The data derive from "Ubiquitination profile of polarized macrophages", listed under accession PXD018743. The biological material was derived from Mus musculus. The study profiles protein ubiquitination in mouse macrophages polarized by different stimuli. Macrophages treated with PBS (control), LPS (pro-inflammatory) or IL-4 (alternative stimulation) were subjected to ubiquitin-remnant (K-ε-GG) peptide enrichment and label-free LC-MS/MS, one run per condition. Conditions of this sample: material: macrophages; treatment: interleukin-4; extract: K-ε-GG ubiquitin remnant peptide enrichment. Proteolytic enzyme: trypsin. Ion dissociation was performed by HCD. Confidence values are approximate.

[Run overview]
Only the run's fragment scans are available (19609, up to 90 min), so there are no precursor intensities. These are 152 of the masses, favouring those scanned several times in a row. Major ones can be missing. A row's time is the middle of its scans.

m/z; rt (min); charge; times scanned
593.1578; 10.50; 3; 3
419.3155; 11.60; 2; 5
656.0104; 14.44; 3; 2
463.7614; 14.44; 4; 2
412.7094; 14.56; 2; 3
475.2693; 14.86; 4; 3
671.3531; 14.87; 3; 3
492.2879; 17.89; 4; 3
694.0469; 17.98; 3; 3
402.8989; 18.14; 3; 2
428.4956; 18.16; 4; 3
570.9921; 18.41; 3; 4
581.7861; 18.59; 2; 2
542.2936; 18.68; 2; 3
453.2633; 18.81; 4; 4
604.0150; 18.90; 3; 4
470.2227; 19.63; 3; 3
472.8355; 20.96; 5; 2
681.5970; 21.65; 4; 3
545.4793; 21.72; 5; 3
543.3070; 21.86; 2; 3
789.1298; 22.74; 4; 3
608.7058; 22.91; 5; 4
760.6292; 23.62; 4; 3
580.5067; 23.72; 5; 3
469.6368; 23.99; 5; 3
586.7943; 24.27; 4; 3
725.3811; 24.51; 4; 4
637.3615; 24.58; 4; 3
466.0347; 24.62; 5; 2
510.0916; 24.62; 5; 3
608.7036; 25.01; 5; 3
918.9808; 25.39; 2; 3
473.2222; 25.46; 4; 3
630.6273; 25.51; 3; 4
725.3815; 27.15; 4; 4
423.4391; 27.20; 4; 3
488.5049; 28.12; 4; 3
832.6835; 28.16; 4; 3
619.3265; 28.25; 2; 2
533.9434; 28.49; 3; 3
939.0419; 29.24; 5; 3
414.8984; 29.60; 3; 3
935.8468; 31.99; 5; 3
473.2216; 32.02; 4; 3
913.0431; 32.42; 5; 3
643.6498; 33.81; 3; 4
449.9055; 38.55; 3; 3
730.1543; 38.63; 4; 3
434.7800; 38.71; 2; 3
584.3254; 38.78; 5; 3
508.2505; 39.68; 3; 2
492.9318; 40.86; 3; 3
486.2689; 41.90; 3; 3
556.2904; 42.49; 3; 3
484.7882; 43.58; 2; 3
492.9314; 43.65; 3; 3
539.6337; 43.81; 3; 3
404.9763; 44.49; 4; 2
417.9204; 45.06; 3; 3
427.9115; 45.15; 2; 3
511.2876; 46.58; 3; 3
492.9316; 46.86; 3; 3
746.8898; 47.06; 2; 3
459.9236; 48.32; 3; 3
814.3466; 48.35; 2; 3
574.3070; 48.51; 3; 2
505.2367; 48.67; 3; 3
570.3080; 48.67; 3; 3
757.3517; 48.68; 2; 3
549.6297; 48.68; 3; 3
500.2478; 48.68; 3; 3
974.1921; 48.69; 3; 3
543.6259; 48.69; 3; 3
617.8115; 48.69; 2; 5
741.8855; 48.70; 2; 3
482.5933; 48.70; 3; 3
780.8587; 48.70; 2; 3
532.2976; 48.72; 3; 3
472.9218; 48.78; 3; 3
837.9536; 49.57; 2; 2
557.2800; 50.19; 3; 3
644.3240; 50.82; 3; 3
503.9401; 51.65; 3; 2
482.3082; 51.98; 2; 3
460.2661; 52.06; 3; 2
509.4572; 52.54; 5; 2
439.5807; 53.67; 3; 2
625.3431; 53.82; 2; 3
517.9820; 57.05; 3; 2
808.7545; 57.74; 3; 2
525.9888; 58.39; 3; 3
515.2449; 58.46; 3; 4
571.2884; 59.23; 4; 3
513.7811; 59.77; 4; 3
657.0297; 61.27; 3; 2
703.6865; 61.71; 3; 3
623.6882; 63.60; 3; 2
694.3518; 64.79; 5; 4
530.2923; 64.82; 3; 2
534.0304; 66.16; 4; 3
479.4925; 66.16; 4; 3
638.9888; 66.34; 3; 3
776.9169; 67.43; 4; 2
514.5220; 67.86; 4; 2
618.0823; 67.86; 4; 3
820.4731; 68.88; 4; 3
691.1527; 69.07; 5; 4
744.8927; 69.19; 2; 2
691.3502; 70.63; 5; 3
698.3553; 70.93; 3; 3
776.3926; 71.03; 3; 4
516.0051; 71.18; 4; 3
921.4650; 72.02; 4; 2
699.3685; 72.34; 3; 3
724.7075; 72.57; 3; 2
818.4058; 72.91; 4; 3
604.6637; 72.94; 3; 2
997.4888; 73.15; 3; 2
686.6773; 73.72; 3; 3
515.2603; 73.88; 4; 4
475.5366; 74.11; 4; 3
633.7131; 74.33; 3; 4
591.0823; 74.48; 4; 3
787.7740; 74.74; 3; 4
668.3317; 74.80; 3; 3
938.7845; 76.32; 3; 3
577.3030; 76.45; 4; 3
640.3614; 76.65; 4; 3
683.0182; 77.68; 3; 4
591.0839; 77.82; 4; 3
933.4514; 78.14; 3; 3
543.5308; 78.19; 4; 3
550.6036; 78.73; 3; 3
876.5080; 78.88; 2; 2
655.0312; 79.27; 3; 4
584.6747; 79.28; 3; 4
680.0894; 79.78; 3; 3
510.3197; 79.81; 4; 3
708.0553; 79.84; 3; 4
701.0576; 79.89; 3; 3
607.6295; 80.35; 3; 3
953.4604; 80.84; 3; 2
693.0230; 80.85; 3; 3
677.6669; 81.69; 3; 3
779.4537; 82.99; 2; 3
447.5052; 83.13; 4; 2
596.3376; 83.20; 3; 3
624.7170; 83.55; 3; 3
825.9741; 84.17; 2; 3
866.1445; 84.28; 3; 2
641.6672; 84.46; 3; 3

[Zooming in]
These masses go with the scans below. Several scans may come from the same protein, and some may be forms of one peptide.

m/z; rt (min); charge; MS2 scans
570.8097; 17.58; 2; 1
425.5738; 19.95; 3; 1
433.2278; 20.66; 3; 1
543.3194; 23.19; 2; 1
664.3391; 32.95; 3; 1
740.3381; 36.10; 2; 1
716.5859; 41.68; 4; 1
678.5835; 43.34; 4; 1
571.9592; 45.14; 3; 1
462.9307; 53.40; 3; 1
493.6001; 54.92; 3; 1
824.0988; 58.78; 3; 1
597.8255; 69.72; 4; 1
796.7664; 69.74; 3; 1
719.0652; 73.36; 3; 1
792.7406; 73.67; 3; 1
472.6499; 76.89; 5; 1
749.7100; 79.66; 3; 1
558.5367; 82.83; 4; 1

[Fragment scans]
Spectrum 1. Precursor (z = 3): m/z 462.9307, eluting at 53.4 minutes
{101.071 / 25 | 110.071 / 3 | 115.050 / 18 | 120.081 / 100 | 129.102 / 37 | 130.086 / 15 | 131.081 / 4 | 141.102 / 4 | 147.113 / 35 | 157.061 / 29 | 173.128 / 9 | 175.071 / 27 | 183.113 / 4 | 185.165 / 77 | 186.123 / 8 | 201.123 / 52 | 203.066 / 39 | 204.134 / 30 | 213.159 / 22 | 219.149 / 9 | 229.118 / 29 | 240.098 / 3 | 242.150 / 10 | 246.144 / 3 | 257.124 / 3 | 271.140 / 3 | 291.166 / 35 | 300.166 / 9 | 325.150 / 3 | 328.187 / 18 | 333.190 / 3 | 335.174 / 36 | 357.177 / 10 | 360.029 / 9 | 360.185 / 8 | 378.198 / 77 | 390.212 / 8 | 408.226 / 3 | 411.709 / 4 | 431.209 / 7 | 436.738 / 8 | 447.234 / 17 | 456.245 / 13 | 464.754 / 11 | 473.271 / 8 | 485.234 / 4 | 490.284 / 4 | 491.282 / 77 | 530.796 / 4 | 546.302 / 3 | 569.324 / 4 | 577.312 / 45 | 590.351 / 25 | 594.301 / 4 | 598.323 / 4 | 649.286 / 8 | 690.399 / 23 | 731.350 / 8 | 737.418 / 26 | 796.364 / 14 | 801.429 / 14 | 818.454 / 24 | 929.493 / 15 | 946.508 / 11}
Ranked matches: {"VLDLQQIK[GG]GMK": "probable"}
Protein: 26S proteasome non-ATPase regulatory subunit 13 (Psmd13, Q9WVJ2)
Explained peaks: 147.113 y1 +K | 335.174 y3 +GM | 577.312 y4 +K[GG] | 690.399 y5 +I | 818.454 y6 +Q | 946.508 y7 +Q | 213.159 b2 +VL | 328.187 b3 +D | 569.324 b5 +LQ | 129.102 y1-H2O | 130.086 y1-NH3 | 801.429 y6-NH3 | 929.493 y7-NH3 | 185.165 a2 | 357.177 int(DLQ) | 431.209 int(K[GG]GM) | 485.234 int(DLQQ) | 101.071 immonium Q

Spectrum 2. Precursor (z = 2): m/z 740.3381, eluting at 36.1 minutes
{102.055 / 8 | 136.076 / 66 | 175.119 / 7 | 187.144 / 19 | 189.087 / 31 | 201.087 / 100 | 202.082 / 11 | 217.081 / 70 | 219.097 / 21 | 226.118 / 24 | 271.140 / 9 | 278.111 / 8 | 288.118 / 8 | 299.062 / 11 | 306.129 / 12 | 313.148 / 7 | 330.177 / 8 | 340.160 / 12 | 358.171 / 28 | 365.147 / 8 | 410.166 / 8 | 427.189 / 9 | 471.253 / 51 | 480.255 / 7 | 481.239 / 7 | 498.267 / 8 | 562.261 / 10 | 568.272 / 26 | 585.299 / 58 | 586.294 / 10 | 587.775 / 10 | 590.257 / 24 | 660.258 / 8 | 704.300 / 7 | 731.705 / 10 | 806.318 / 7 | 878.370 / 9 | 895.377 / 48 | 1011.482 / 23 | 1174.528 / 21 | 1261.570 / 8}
Ranked matches: {"DK[GG]LNPQSNYSEA": "secure"}
Protein: Neuropilin-1 (Nrp1, P97333)
Explained peaks: 219.097 y2 +EA | 306.129 y3 +S | 895.377 y8 | 358.171 b2 +DK[GG] | 471.253 b3 +L | 585.299 b4 +N | 1011.482 b8 | 587.775 b9²⁺ +Y | 1261.570 b10 +S | 201.087 y2-H2O | 288.118 y3-H2O | 340.160 b2-H2O | 568.272 b4-NH3 | 330.177 a2 | 189.087 int(SE-CO) | 202.082 int(SN) | 217.081 int(SE) | 226.118 int(PQ) | 278.111 int(NY) | 313.148 int(PQS) | 365.147 int(SNY) | 427.189 int(NPQS) | 590.257 int(PQSNY) | 102.055 immonium E | 136.076 immonium Y

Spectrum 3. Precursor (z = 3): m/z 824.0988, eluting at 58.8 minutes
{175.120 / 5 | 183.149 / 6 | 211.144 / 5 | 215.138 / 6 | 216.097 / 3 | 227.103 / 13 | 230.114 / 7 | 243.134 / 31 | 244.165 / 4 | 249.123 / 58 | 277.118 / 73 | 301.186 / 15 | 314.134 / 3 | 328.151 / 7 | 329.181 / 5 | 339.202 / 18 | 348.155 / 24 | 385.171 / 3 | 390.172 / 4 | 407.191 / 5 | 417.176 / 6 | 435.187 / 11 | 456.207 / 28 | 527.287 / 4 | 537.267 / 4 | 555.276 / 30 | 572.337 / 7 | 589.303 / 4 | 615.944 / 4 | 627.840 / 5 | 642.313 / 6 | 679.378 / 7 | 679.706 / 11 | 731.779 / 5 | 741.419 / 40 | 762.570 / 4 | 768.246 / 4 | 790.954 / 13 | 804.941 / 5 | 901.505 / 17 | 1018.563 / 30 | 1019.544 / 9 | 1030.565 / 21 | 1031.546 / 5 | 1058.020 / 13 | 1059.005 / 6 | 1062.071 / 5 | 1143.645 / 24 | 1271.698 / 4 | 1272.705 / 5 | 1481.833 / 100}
Ranked matches: {"FEASPETQVPLQLESK[GG]SALGPK": "secure"}
Protein: Thromboxane-A synthase (Tbxas1, P36423)
Explained peaks: 244.165 y2 +PK | 301.186 y3 +G | 572.337 y6 +SAL | 901.505 y8 +SK[GG] | 1143.645 y10 +LE | 1271.698 y11 +Q | 1481.833 y13 +PL | 741.419 y13²⁺ | 790.954 y14²⁺ +V | 1018.563 y18²⁺ | 1062.071 y19²⁺ +S | 277.118 b2 +FE | 348.155 b3 +A | 435.187 b4 +S | 627.840 y11-NH3²⁺ | 417.176 b4-H2O | 249.123 a2 | 407.191 a4 | 183.149 int(PL-CO) | 211.144 int(PL) | 215.138 int(LE-CO) | 227.103 int(PE) | 230.114 int(TQ) | 243.134 int(LE) | 314.134 int(SPE) | 328.151 int(PET) | 329.181 int(TQV) | 339.202 int(PLQ) | 385.171 int(EASP) | 456.207 int(PETQ) | 555.276 int(PETQV) | 1272.705 y11+i

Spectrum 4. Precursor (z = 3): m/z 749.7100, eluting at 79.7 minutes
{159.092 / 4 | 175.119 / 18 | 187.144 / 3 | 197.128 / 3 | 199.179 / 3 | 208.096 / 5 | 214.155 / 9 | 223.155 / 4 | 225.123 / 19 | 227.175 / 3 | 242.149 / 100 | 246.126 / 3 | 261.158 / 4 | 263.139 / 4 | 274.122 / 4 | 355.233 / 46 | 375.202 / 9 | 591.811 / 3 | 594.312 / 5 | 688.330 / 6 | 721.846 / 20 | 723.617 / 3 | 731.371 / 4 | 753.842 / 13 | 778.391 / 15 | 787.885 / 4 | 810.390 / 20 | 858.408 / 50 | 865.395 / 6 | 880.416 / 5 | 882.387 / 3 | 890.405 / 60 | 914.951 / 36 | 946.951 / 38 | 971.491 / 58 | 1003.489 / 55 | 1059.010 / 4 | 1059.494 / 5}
Ranked matches: {"IQLLC[Carbamidomethyl]LMEM[Oxidation]TFTRPANHR": "favoured", "IQLLC[Carbamidomethyl]LM[Oxidation]EMTFTRPANHR": "outside chance"}
The doubt is over which residue is modified.
Protein: 26S proteasome non-ATPase regulatory subunit 13 (Psmd13, Q9WVJ2)
Explained peaks (top candidate): 175.119 y1 +R | 594.312 y5 | 688.330 y11²⁺ | 753.842 y12²⁺ +M | 810.390 y13²⁺ +L | 890.405 y14²⁺ +C[Carbamidomethyl] | 946.951 y15²⁺ +L | 1003.489 y16²⁺ +L | 242.149 b2 +IQ | 355.233 b3 +L | 721.846 y12-CH4SO²⁺ | 778.391 y13-CH4SO²⁺ | 858.408 y14-CH4SO²⁺ | 914.951 y15-CH4SO²⁺ | 971.491 y16-CH4SO²⁺ | 1059.010 y17-NH3²⁺ | 225.123 b2-NH3 | 214.155 a2 | 199.179 int(LL-CO) | 227.175 int(LL) | 246.126 int(LC[Carbamidomethyl]-CO) | 274.122 int(LC[Carbamidomethyl])

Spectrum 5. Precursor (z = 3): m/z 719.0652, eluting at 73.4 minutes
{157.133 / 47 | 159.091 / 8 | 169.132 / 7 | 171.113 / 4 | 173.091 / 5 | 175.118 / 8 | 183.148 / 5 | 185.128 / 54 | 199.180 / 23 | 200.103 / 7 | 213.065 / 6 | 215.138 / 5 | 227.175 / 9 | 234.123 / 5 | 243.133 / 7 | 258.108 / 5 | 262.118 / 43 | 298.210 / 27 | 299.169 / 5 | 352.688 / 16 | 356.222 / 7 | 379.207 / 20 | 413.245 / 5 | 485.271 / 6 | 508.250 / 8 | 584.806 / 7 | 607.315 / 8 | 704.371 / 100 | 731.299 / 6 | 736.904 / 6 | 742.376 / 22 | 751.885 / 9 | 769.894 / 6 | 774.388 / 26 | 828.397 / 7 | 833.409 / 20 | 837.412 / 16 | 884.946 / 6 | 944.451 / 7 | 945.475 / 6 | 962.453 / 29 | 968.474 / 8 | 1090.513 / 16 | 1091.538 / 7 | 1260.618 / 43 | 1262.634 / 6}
Ranked matches: {"ALLLELK[GG]GLQEEPVEGFR": "secure"}
Protein: Ubiquitin-conjugating enzyme E2 R1 (Cdc34, Q8CFI2)
Explained peaks: 175.118 y1 +R | 379.207 y3 +GF | 508.250 y4 +E | 607.315 y5 +V | 704.371 y6 +P | 352.688 y6²⁺ | 833.409 y7 +E | 962.453 y8 +E | 1090.513 y9 +Q | 1260.618 y11 +GL | 751.885 y12²⁺ +K[GG] | 185.128 b2 +AL | 298.210 b3 +L | 944.451 y8-H2O | 157.133 a2 | 171.113 int(GL) | 199.180 int(LL-CO) | 215.138 int(LE-CO) | 227.175 int(LL) | 243.133 int(LE) | 258.108 int(QE) | 299.169 int(GLQ) | 485.271 int(ELK[GG])

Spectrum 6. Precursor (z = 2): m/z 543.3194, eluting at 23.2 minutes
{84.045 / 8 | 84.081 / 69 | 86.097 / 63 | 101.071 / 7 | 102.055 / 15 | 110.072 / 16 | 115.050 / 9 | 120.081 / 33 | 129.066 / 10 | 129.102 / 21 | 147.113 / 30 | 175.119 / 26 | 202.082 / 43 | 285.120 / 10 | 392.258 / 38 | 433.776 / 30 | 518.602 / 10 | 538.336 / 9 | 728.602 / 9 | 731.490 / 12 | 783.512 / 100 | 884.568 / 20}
Ranked matches: {"NSTPVK[GG]VVK": "probable"}
Protein: Serine protease FAM111A (Fam111a, Q9D2L9)
Explained peaks: 147.113 y1 +K | 783.512 y6 | 392.258 y6²⁺ | 202.082 b2 +NS | 129.102 y1-H2O | 433.776 y7-H2O²⁺ | 285.120 b3-H2O | 538.336 int(PVK[GG]V) | 84.081 immonium K-NH3

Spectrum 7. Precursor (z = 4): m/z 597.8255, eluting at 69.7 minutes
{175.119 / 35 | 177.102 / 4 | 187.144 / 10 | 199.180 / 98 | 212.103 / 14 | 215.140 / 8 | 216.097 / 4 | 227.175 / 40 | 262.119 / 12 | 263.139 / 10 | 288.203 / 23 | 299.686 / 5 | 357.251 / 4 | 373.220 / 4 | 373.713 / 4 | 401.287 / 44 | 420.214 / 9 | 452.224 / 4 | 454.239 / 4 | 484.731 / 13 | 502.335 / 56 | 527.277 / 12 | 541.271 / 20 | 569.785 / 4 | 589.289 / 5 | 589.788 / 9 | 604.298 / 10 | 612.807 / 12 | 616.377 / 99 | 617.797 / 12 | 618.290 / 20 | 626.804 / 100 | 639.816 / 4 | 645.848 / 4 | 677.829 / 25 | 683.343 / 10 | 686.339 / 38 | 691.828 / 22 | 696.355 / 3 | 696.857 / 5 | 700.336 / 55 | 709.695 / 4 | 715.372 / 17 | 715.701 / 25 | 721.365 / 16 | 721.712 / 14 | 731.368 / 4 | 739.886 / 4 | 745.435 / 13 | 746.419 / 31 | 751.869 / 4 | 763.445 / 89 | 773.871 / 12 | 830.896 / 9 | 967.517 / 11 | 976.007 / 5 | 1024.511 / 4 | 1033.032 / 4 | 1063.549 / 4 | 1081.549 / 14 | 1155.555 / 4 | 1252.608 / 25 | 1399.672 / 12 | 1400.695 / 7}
Ranked matches: {"ILPNK[GG]NRDELNGFFNTLIR": "secure"}
Protein: Thromboxane-A synthase (Tbxas1, P36423)
Explained peaks: 175.119 y1 +R | 288.203 y2 +I | 401.287 y3 +L | 502.335 y4 +T | 616.377 y5 +N | 763.445 y6 +F | 976.007 y15²⁺ | 1033.032 y16²⁺ +N | 1081.549 y17²⁺ +P | 227.175 b2 +IL | 739.886 b12²⁺ | 299.686 y5-H2O²⁺ | 745.435 y6-H2O | 746.419 y6-NH3 | 373.220 y6-H2O²⁺ | 373.713 y6-NH3²⁺ | 1024.511 y16-NH3²⁺ | 645.848 b10-NH3²⁺ | 731.368 b12-NH3²⁺ | 199.180 a2 | 187.144 int(TL-CO) | 212.103 int(PN) | 215.140 int(TL) | 216.097 int(NT) | 262.119 int(FN) | 454.239 int(PNK[GG])

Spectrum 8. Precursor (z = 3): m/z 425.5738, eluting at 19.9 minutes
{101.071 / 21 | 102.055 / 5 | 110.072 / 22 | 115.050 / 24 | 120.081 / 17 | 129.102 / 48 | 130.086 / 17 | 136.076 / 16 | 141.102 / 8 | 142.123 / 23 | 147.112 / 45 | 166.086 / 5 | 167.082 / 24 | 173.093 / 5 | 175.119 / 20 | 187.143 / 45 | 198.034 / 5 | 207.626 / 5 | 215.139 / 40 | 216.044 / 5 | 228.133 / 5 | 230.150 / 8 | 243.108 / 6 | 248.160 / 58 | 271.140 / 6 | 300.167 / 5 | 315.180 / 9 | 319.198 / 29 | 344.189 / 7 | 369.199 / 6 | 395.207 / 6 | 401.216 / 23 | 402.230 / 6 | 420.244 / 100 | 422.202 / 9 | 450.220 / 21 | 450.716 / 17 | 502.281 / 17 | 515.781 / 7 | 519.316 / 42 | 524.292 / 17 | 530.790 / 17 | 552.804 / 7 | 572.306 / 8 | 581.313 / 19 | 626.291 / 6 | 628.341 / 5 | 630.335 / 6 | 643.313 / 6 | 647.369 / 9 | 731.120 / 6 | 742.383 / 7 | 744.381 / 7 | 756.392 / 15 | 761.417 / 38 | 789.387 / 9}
Ranked matches: {"ITGK[GG]NQVTATK": "secure"}
Protein: Dihydrolipoyl dehydrogenase, mitochondrial (Dld, O08749)
Explained peaks: 147.112 y1 +K | 248.160 y2 +T | 319.198 y3 +A | 420.244 y4 +T | 519.316 y5 +V | 647.369 y6 +Q | 761.417 y7 +N | 502.281 y8²⁺ +K[GG] | 530.790 y9²⁺ +G | 581.313 y10²⁺ +T | 215.139 b2 +IT | 628.341 b5 +GK[GG]N | 756.392 b6 +Q | 129.102 y1-H2O | 130.086 y1-NH3 | 230.150 y2-H2O | 402.230 y4-H2O | 315.180 y6-H2O²⁺ | 744.381 y7-NH3 | 572.306 y10-H2O²⁺ | 187.143 a2 | 173.093 int(TA) | 228.133 int(QV) | 243.108 int(NQ) | 300.167 int(GK[GG]) | 401.216 int(TGK[GG]) | 101.071 immonium Q

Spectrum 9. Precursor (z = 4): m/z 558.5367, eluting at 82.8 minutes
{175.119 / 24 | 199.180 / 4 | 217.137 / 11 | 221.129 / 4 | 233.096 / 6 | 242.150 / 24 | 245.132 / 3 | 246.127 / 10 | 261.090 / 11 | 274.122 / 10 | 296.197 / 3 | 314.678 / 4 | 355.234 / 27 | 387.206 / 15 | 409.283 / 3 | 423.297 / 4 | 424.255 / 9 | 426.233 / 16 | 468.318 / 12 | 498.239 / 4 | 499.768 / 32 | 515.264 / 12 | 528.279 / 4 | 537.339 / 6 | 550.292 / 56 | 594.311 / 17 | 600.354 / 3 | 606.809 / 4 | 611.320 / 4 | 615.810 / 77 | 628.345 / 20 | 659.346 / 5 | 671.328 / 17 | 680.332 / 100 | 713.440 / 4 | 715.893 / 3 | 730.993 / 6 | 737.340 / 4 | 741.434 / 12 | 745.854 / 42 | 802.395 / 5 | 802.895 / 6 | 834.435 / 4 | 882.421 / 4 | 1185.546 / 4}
Ranked matches: {"IQLLC[Carbamidomethyl]LMEMTFTRPANHR": "secure"}
Protein: 26S proteasome non-ATPase regulatory subunit 13 (Psmd13, Q9WVJ2)
Explained peaks: 175.119 y1 +R | 594.311 y5 | 426.233 y7²⁺ +TR | 499.768 y8²⁺ +F | 550.292 y9²⁺ +T | 615.810 y10²⁺ +M | 680.332 y11²⁺ +E | 745.854 y12²⁺ +M | 802.395 y13²⁺ +L | 242.150 b2 +IQ | 355.234 b3 +L | 468.318 b4 +L | 628.345 b5 +C[Carbamidomethyl] | 741.434 b6 +L | 834.435 y7-NH3 | 606.809 y10-H2O²⁺ | 671.328 y11-H2O²⁺ | 737.340 y12-NH3²⁺ | 611.320 b5-NH3 | 600.354 a5 | 713.440 a6 | 217.137 int(LM-CO) | 233.096 int(MT) | 245.132 int(LM) | 246.127 int(LC[Carbamidomethyl]-CO) | 261.090 int(ME) | 274.122 int(LC[Carbamidomethyl]) | 387.206 int(LLC[Carbamidomethyl]) | 515.264 int(QLLC[Carbamidomethyl]) | 802.895 y13²⁺+i

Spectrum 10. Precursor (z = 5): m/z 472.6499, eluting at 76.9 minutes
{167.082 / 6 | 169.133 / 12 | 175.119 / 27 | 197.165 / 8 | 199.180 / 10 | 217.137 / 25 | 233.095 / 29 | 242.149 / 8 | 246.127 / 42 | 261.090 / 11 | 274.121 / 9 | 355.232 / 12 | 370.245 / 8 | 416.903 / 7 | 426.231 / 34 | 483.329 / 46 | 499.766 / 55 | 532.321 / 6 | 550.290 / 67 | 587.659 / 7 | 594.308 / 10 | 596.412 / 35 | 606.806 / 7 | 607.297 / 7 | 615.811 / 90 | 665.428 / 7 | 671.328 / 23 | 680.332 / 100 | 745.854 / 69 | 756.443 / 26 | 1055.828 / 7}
Compared with scan 9, this peptide measures about 128.10 Da heavier. Recurring here: scan 9's y1, y5, y7²⁺, y8²⁺, y9²⁺, y10²⁺, y11²⁺ and y12²⁺. Shifted by that mass: that scan's b2 to 370.245 (b3 here), b3 to 483.329 (b4 here), b4 to 596.412 (b5 here), b5 to 756.443 (b6 here).
Ranked matches: {"KIQLLC[Carbamidomethyl]LMEMTFTRPANHR": "secure"}
Protein: 26S proteasome non-ATPase regulatory subunit 13 (Psmd13, Q9WVJ2)
Explained peaks: 175.119 y1 +R | 594.308 y5 | 426.231 y7²⁺ +TR | 499.766 y8²⁺ +F | 550.290 y9²⁺ +T | 615.811 y10²⁺ +M | 680.332 y11²⁺ +E | 745.854 y12²⁺ +M | 370.245 b3 +KIQ | 483.329 b4 +L | 596.412 b5 +L | 756.443 b6 +C[Carbamidomethyl] | 606.806 y10-H2O²⁺ | 607.297 y10-NH3²⁺ | 671.328 y11-H2O²⁺ | 233.095 int(MT) | 242.149 int(IQ) | 246.127 int(LC[Carbamidomethyl]-CO) | 261.090 int(ME) | 274.121 int(LC[Carbamidomethyl]) | 355.232 int(IQL)

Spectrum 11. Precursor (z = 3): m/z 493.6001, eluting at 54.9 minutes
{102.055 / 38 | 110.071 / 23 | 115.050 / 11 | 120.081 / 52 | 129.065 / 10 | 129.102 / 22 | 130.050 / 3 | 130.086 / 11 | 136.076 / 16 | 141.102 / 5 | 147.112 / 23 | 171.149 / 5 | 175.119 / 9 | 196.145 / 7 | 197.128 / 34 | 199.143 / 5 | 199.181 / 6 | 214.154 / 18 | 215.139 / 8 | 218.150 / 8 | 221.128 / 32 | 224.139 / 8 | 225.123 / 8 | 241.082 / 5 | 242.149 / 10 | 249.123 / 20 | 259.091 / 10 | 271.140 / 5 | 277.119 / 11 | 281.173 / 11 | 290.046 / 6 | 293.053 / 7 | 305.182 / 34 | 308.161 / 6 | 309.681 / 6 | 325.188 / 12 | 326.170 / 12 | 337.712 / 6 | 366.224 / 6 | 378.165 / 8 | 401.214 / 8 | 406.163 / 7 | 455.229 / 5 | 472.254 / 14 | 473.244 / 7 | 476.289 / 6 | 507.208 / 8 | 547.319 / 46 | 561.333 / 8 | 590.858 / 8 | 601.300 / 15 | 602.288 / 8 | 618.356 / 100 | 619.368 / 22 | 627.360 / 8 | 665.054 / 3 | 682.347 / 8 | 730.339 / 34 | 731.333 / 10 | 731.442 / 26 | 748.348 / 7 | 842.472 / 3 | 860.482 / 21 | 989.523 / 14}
Ranked matches: {"QLTFEEIAK[GG]SAK": "secure"}
Protein: 26S proteasome non-ATPase regulatory subunit 13 (Psmd13, Q9WVJ2)
Explained peaks: 147.112 y1 +K | 218.150 y2 +A | 305.182 y3 +S | 547.319 y4 +K[GG] | 618.356 y5 +A | 309.681 y5²⁺ | 731.442 y6 +I | 366.224 y6²⁺ | 860.482 y7 +E | 989.523 y8 +E | 242.149 b2 +QL | 748.348 b6 | 129.102 y1-H2O | 130.086 y1-NH3 | 842.472 y7-H2O | 224.139 b2-H2O | 225.123 b2-NH3 | 325.188 b3-H2O | 326.170 b3-NH3 | 472.254 b4-H2O | 601.300 b5-H2O | 730.339 b6-H2O | 214.154 a2 | 197.128 int(LT-H2O) | 215.139 int(LT) | 221.128 int(TF-CO) | 241.082 int(EE-H2O) | 249.123 int(TF) | 259.091 int(EE) | 277.119 int(FE) | 378.165 int(TFE) | 401.214 int(AK[GG]S) | 406.163 int(FEE) | 507.208 int(TFEE) | 102.055 immonium E | 120.081 immonium F

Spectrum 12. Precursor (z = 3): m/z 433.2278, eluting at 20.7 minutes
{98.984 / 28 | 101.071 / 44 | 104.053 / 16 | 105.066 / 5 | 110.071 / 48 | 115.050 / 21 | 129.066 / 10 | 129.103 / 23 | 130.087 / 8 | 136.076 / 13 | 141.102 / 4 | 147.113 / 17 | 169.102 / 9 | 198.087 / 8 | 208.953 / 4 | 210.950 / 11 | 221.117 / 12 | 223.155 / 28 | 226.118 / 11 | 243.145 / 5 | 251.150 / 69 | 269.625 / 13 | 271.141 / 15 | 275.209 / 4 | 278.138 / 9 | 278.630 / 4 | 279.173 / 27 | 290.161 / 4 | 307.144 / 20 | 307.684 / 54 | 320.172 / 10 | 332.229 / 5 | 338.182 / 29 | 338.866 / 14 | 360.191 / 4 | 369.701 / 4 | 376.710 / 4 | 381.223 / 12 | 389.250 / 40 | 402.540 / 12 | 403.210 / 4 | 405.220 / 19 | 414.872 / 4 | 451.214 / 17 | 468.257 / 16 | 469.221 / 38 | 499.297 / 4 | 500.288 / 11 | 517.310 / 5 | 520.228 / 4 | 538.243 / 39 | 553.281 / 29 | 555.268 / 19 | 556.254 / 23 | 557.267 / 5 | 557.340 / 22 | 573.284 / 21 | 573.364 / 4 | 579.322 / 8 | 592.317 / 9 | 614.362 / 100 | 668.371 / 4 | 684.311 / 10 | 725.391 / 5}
Ranked matches: {"HLSMSQPQK[GG]K": "secure"}
Protein: Ubiquitin carboxyl-terminal hydrolase 4 (Usp4, P35123)
Explained peaks: 147.113 y1 +K | 389.250 y2 +K[GG] | 517.310 y3 +Q | 614.362 y4 +P | 307.684 y4²⁺ | 251.150 b2 +HL | 338.182 b3 +S | 469.221 b4 +M | 556.254 b5 +S | 278.630 b5²⁺ | 684.311 b6 +Q | 129.103 y1-H2O | 130.087 y1-NH3 | 499.297 y3-H2O | 725.391 y5-NH3 | 320.172 b3-H2O | 451.214 b4-H2O | 538.243 b5-H2O | 269.625 b5-H2O²⁺ | 223.155 a2 | 226.118 int(QP) | 468.257 int(PQK[GG]) | 101.071 immonium Q | 104.053 immonium M | 110.071 immonium H

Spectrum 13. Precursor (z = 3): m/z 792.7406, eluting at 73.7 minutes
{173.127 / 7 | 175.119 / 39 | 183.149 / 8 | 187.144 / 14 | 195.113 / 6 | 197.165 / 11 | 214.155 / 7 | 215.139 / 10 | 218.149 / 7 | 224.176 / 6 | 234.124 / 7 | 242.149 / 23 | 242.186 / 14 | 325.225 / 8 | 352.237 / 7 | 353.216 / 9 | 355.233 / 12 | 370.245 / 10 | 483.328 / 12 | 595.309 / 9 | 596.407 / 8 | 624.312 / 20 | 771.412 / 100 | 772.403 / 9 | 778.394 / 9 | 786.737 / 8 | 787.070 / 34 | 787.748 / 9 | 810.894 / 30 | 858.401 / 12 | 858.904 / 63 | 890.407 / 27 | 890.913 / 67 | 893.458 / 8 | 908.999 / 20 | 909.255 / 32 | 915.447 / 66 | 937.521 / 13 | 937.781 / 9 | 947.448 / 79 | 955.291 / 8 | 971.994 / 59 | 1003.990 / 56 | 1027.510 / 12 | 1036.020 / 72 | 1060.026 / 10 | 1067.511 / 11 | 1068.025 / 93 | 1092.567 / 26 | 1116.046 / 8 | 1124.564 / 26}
Ranked matches: {"KIQLLC[Carbamidomethyl]LMEM[Oxidation]TFTRPAN[Deamidated]HR": "uncertain", "KIQLLC[Carbamidomethyl]LM[Oxidation]EMTFTRPAN[Deamidated]HR": "outside chance"}
The doubt is over which residue is modified.
Protein: 26S proteasome non-ATPase regulatory subunit 13 (Psmd13, Q9WVJ2), if the peptide is right
Explained peaks (top candidate): 175.119 y1 +R | 595.309 y5 | 624.312 y10²⁺ | 810.894 y13²⁺ +LME | 890.913 y14²⁺ +C[Carbamidomethyl] | 947.448 y15²⁺ +L | 1003.990 y16²⁺ +L | 1068.025 y17²⁺ +Q | 1124.564 y18²⁺ +I | 242.186 b2 +KI | 370.245 b3 +Q | 483.328 b4 +L | 596.407 b5 +L | 858.904 y14-CH4SO²⁺ | 915.447 y15-CH4SO²⁺ | 971.994 y16-CH4SO²⁺ | 1036.020 y17-CH4SO²⁺ | 1116.046 y18-NH3²⁺ | 224.176 b2-H2O | 352.237 b3-H2O | 353.216 b3-NH3 | 1092.567 b18-H2O²⁺ | 771.412 precursor-CH4SO³⁺ | 786.737 precursor-H2O³⁺ | 787.070 precursor-NH3³⁺

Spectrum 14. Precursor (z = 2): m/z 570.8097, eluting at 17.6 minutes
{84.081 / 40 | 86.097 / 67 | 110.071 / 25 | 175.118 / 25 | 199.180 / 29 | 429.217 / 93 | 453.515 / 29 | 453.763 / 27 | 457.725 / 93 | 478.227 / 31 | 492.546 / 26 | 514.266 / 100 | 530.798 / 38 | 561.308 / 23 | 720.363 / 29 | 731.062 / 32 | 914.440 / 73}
Ranked matches: {"ILGHK[GG]STDR": "secure"}
Protein: Dihydrolipoyl dehydrogenase, mitochondrial (Dld, O08749)
Explained peaks: 175.118 y1 +R | 478.227 y4 +STD | 720.363 y5 +K[GG] | 429.217 y6²⁺ +H | 914.440 y7 +G | 457.725 y7²⁺ | 514.266 y8²⁺ +L | 199.180 a2 | 86.097 immonium L/I | 110.071 immonium H

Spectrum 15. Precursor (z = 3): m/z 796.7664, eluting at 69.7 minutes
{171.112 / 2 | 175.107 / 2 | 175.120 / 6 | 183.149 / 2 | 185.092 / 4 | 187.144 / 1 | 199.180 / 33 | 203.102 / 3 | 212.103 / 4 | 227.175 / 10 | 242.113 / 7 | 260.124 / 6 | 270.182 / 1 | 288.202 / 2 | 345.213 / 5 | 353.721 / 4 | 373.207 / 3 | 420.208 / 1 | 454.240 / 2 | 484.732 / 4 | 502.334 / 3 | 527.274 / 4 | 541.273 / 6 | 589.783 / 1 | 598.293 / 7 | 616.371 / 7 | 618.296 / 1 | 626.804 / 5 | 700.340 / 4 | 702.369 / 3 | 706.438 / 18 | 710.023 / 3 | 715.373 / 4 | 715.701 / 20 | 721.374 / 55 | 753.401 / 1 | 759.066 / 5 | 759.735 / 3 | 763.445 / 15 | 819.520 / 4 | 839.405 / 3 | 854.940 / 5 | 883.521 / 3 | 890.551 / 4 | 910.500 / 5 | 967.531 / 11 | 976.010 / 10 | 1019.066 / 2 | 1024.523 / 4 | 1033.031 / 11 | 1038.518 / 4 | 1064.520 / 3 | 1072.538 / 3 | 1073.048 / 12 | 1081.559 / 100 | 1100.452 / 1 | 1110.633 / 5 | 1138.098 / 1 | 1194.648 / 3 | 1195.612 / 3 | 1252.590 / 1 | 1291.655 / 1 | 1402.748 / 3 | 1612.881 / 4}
The same neutral mass as scan 7, at another charge and at about the same time. Recurring here: that scan's b2, y1, y2, y4, y5, y6, y15²⁺ and y16²⁺.
Ranked matches: {"ILPNK[GG]NRDELNGFFNTLIR": "secure"}
Protein: Thromboxane-A synthase (Tbxas1, P36423)
Explained peaks: 175.120 y1 +R | 288.202 y2 +I | 502.334 y4 +TL | 616.371 y5 +N | 763.445 y6 +F | 910.500 y7 +F | 967.531 y8 +G | 1194.648 y10 +LN | 854.940 y14²⁺ | 976.010 y15²⁺ +K[GG] | 1033.031 y16²⁺ +N | 721.374 y17³⁺ +P | 1138.098 y18²⁺ +L | 759.066 y18³⁺ | 227.175 b2 +IL | 1024.523 y16-NH3²⁺ | 1072.538 y17-H2O²⁺ | 1073.048 y17-NH3²⁺ | 702.369 b11-H2O²⁺ | 199.180 a2 | 212.103 int(PN) | 454.240 int(PNK[GG]) | 839.405 int(PNK[GG]NRD)
Probable co-eluting peptide: TTGIVMDSGDGVTHTVPIYEGYALPHAILR, charge 4, m/z 796.66; its peaks: 203.102 b2 | 260.124 b3 | 373.207 b4 | 706.438 y6 | 819.520 y7 | 890.551 y8 | 1110.633 y10 | 1402.748 y12 | 1612.881 y14

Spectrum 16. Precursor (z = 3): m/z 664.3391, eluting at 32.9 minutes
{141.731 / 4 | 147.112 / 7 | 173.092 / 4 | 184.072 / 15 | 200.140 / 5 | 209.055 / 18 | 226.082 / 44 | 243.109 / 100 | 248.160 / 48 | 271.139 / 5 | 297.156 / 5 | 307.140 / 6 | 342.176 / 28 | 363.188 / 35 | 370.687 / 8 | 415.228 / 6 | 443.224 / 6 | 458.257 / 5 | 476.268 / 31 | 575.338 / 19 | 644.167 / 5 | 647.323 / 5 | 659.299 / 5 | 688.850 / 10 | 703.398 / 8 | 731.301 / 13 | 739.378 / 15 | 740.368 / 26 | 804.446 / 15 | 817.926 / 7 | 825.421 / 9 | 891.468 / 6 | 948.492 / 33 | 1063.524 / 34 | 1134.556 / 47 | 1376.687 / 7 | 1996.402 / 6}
Ranked matches: {"NQVTATK[GG]ADGSTQVIDTK": "secure"}
Protein: Dihydrolipoyl dehydrogenase, mitochondrial (Dld, O08749)
Explained peaks: 147.112 y1 +K | 248.160 y2 +T | 363.188 y3 +D | 476.268 y4 +I | 575.338 y5 +V | 703.398 y6 +Q | 804.446 y7 +T | 891.468 y8 +S | 948.492 y9 +G | 1063.524 y10 +D | 1134.556 y11 +A | 1376.687 y12 +K[GG] | 688.850 y12²⁺ | 739.378 y13²⁺ +T | 825.421 y15²⁺ +TA | 243.109 b2 +NQ | 342.176 b3 +V | 443.224 b4 +T | 173.092 y3-H2O²⁺ | 458.257 y4-H2O | 226.082 b2-NH3 | 415.228 a4

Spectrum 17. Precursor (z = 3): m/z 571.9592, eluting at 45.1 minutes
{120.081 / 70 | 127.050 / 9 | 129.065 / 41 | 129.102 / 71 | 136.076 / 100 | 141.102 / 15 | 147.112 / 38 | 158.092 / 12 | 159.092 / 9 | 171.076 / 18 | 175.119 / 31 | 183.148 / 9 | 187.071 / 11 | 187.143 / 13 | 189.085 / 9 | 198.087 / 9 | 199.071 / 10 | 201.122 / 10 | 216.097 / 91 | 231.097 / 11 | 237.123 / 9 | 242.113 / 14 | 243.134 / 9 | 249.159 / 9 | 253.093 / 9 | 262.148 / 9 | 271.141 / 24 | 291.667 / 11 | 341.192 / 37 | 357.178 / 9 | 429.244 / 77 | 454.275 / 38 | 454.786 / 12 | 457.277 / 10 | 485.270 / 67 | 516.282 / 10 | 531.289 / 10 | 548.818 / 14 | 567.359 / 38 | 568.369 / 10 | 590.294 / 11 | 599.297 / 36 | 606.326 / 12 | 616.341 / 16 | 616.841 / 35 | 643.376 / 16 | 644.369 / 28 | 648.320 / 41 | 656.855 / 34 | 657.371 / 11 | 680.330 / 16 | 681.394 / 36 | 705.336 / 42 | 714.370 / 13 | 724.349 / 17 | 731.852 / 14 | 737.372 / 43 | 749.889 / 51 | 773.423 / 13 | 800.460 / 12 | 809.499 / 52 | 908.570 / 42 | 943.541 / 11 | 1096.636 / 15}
Ranked matches: {"TNADTDGMVK[GG]ILGHK": "secure"}
Protein: Dihydrolipoyl dehydrogenase, mitochondrial (Dld, O08749)
Explained peaks: 147.112 y1 +K | 341.192 y3 +GH | 454.275 y4 +L | 567.359 y5 +I | 809.499 y6 +K[GG] | 908.570 y7 +V | 454.786 y7²⁺ | 1096.636 y9 +GM | 548.818 y9²⁺ | 606.326 y10²⁺ +D | 656.855 y11²⁺ +T | 714.370 y12²⁺ +D | 749.889 y13²⁺ +A | 216.097 b2 +TN | 129.102 y1-H2O | 198.087 b2-H2O | 199.071 b2-NH3

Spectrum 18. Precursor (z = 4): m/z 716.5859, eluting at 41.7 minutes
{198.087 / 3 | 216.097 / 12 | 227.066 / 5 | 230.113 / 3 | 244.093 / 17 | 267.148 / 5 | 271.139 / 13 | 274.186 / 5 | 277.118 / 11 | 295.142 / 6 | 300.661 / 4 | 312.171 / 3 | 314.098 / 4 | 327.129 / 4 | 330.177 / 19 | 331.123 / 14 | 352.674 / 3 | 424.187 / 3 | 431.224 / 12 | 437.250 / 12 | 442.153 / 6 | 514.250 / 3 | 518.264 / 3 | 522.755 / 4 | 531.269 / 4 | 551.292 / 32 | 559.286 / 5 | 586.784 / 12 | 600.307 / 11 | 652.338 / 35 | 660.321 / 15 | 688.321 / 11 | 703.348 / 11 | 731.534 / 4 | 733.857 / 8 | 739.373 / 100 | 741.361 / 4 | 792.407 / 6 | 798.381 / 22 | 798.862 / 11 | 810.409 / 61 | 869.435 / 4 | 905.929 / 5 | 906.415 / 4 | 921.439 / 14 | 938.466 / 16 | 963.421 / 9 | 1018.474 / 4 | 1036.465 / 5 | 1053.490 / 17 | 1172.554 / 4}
Ranked matches: {"SK[GG]TQENK[GG]QFFESQDQASTNYVR": "probable"}
Protein: Serine protease FAM111A (Fam111a, Q9D2L9)
Explained peaks: 274.186 y2 +VR | 437.250 y3 +Y | 551.292 y4 +N | 652.338 y5 +T | 739.373 y6 +S | 810.409 y7 +A | 938.466 y8 +Q | 1053.490 y9 +D | 330.177 b2 +SK[GG] | 431.224 b3 +T | 559.286 b4 +Q | 688.321 b5 +E | 522.755 b7²⁺ +NK[GG] | 1172.554 b8 +Q | 586.784 b8²⁺ | 660.321 b9²⁺ +F | 733.857 b10²⁺ +F | 798.381 b11²⁺ +E | 905.929 b13²⁺ +SQ | 963.421 b14²⁺ +D | 792.407 y7-H2O | 921.439 y8-NH3 | 1036.465 y9-NH3 | 312.171 b2-H2O | 271.139 b4-H2O²⁺ | 514.250 b7-NH3²⁺ | 1018.474 b15-H2O²⁺ | 198.087 int(SQ-H2O) | 216.097 int(SQ) | 230.113 int(TQ) | 244.093 int(EN) | 267.148 int(FF-CO) | 277.118 int(FE) | 295.142 int(FF) | 331.123 int(SQD) | 424.187 int(FFE)

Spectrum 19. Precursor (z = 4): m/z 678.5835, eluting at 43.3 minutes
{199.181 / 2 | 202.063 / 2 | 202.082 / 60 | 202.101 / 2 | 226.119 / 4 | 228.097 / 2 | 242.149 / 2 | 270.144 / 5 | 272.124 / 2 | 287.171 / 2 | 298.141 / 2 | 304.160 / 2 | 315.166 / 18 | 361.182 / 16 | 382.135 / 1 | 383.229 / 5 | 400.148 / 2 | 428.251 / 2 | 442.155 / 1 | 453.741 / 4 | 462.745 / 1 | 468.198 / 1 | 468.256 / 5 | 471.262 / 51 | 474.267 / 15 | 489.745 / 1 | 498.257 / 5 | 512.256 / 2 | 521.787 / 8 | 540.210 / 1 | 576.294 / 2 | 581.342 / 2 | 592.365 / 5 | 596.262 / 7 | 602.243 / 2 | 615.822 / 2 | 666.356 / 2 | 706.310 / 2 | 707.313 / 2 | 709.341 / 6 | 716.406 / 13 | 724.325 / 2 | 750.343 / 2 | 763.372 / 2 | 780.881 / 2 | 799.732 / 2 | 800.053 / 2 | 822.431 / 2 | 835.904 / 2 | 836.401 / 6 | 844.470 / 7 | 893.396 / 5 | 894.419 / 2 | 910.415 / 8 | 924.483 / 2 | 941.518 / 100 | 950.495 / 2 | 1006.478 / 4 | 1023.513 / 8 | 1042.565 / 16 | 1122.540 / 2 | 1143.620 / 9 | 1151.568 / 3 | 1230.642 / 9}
Ranked matches: unknown

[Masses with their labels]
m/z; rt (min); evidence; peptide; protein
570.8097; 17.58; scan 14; ILGHK[GG]STDR; Dld
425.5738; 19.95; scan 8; ITGK[GG]NQVTATK; Dld
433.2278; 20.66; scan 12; HLSMSQPQK[GG]K; Usp4
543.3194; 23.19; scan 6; NSTPVK[GG]VVK; Fam111a
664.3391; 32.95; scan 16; NQVTATK[GG]ADGSTQVIDTK; Dld
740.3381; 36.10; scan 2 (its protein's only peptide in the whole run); DK[GG]LNPQSNYSEA; Nrp1 (rests on one peptide)
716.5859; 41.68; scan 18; SK[GG]TQENK[GG]QFFESQDQASTNYVR; Fam111a
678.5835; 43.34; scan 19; unknown; -
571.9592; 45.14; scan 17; TNADTDGMVK[GG]ILGHK; Dld
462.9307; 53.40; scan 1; VLDLQQIK[GG]GMK; Psmd13
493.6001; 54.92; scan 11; QLTFEEIAK[GG]SAK; Psmd13
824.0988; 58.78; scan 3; FEASPETQVPLQLESK[GG]SALGPK; Tbxas1
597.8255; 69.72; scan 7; ILPNK[GG]NRDELNGFFNTLIR; Tbxas1
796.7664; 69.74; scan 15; ILPNK[GG]NRDELNGFFNTLIR; Tbxas1
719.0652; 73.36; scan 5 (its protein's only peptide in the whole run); ALLLELK[GG]GLQEEPVEGFR; Cdc34 (rests on one peptide)
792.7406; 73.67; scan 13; KIQLLC[Carbamidomethyl]LMEM[Oxidation]TFTRPAN[Deamidated]HR (only a guess); Psmd13, if the peptide is right
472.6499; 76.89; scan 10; KIQLLC[Carbamidomethyl]LMEMTFTRPANHR; Psmd13
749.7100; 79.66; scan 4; IQLLC[Carbamidomethyl]LMEM[Oxidation]TFTRPANHR (site uncertain); Psmd13
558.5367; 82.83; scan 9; IQLLC[Carbamidomethyl]LMEMTFTRPANHR; Psmd13

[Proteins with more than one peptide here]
- Scans 1, 4, 9, 10 and 11: 4 peptides of 26S proteasome non-ATPase regulatory subunit 13 (Psmd13, Q9WVJ2). These scans cover residues 271-301 and 340-350 of its 376 residues. Scan 13 may belong here too.
- Scans 3, 7 and 15: 2 peptides of Thromboxane-A synthase (Tbxas1, P36423). These scans cover residues 242-260 and 502-523 of its 533 residues.
- Scans 6 and 18: 2 peptides of Serine protease FAM111A (Fam111a, Q9D2L9). These scans cover residues 159-180 and 337-345 of its 613 residues.
- Scans 8, 14, 16 and 17: 4 peptides of Dihydrolipoyl dehydrogenase, mitochondrial (Dld, O08749). These scans cover residues 156-177 and 431-449 of its 509 residues.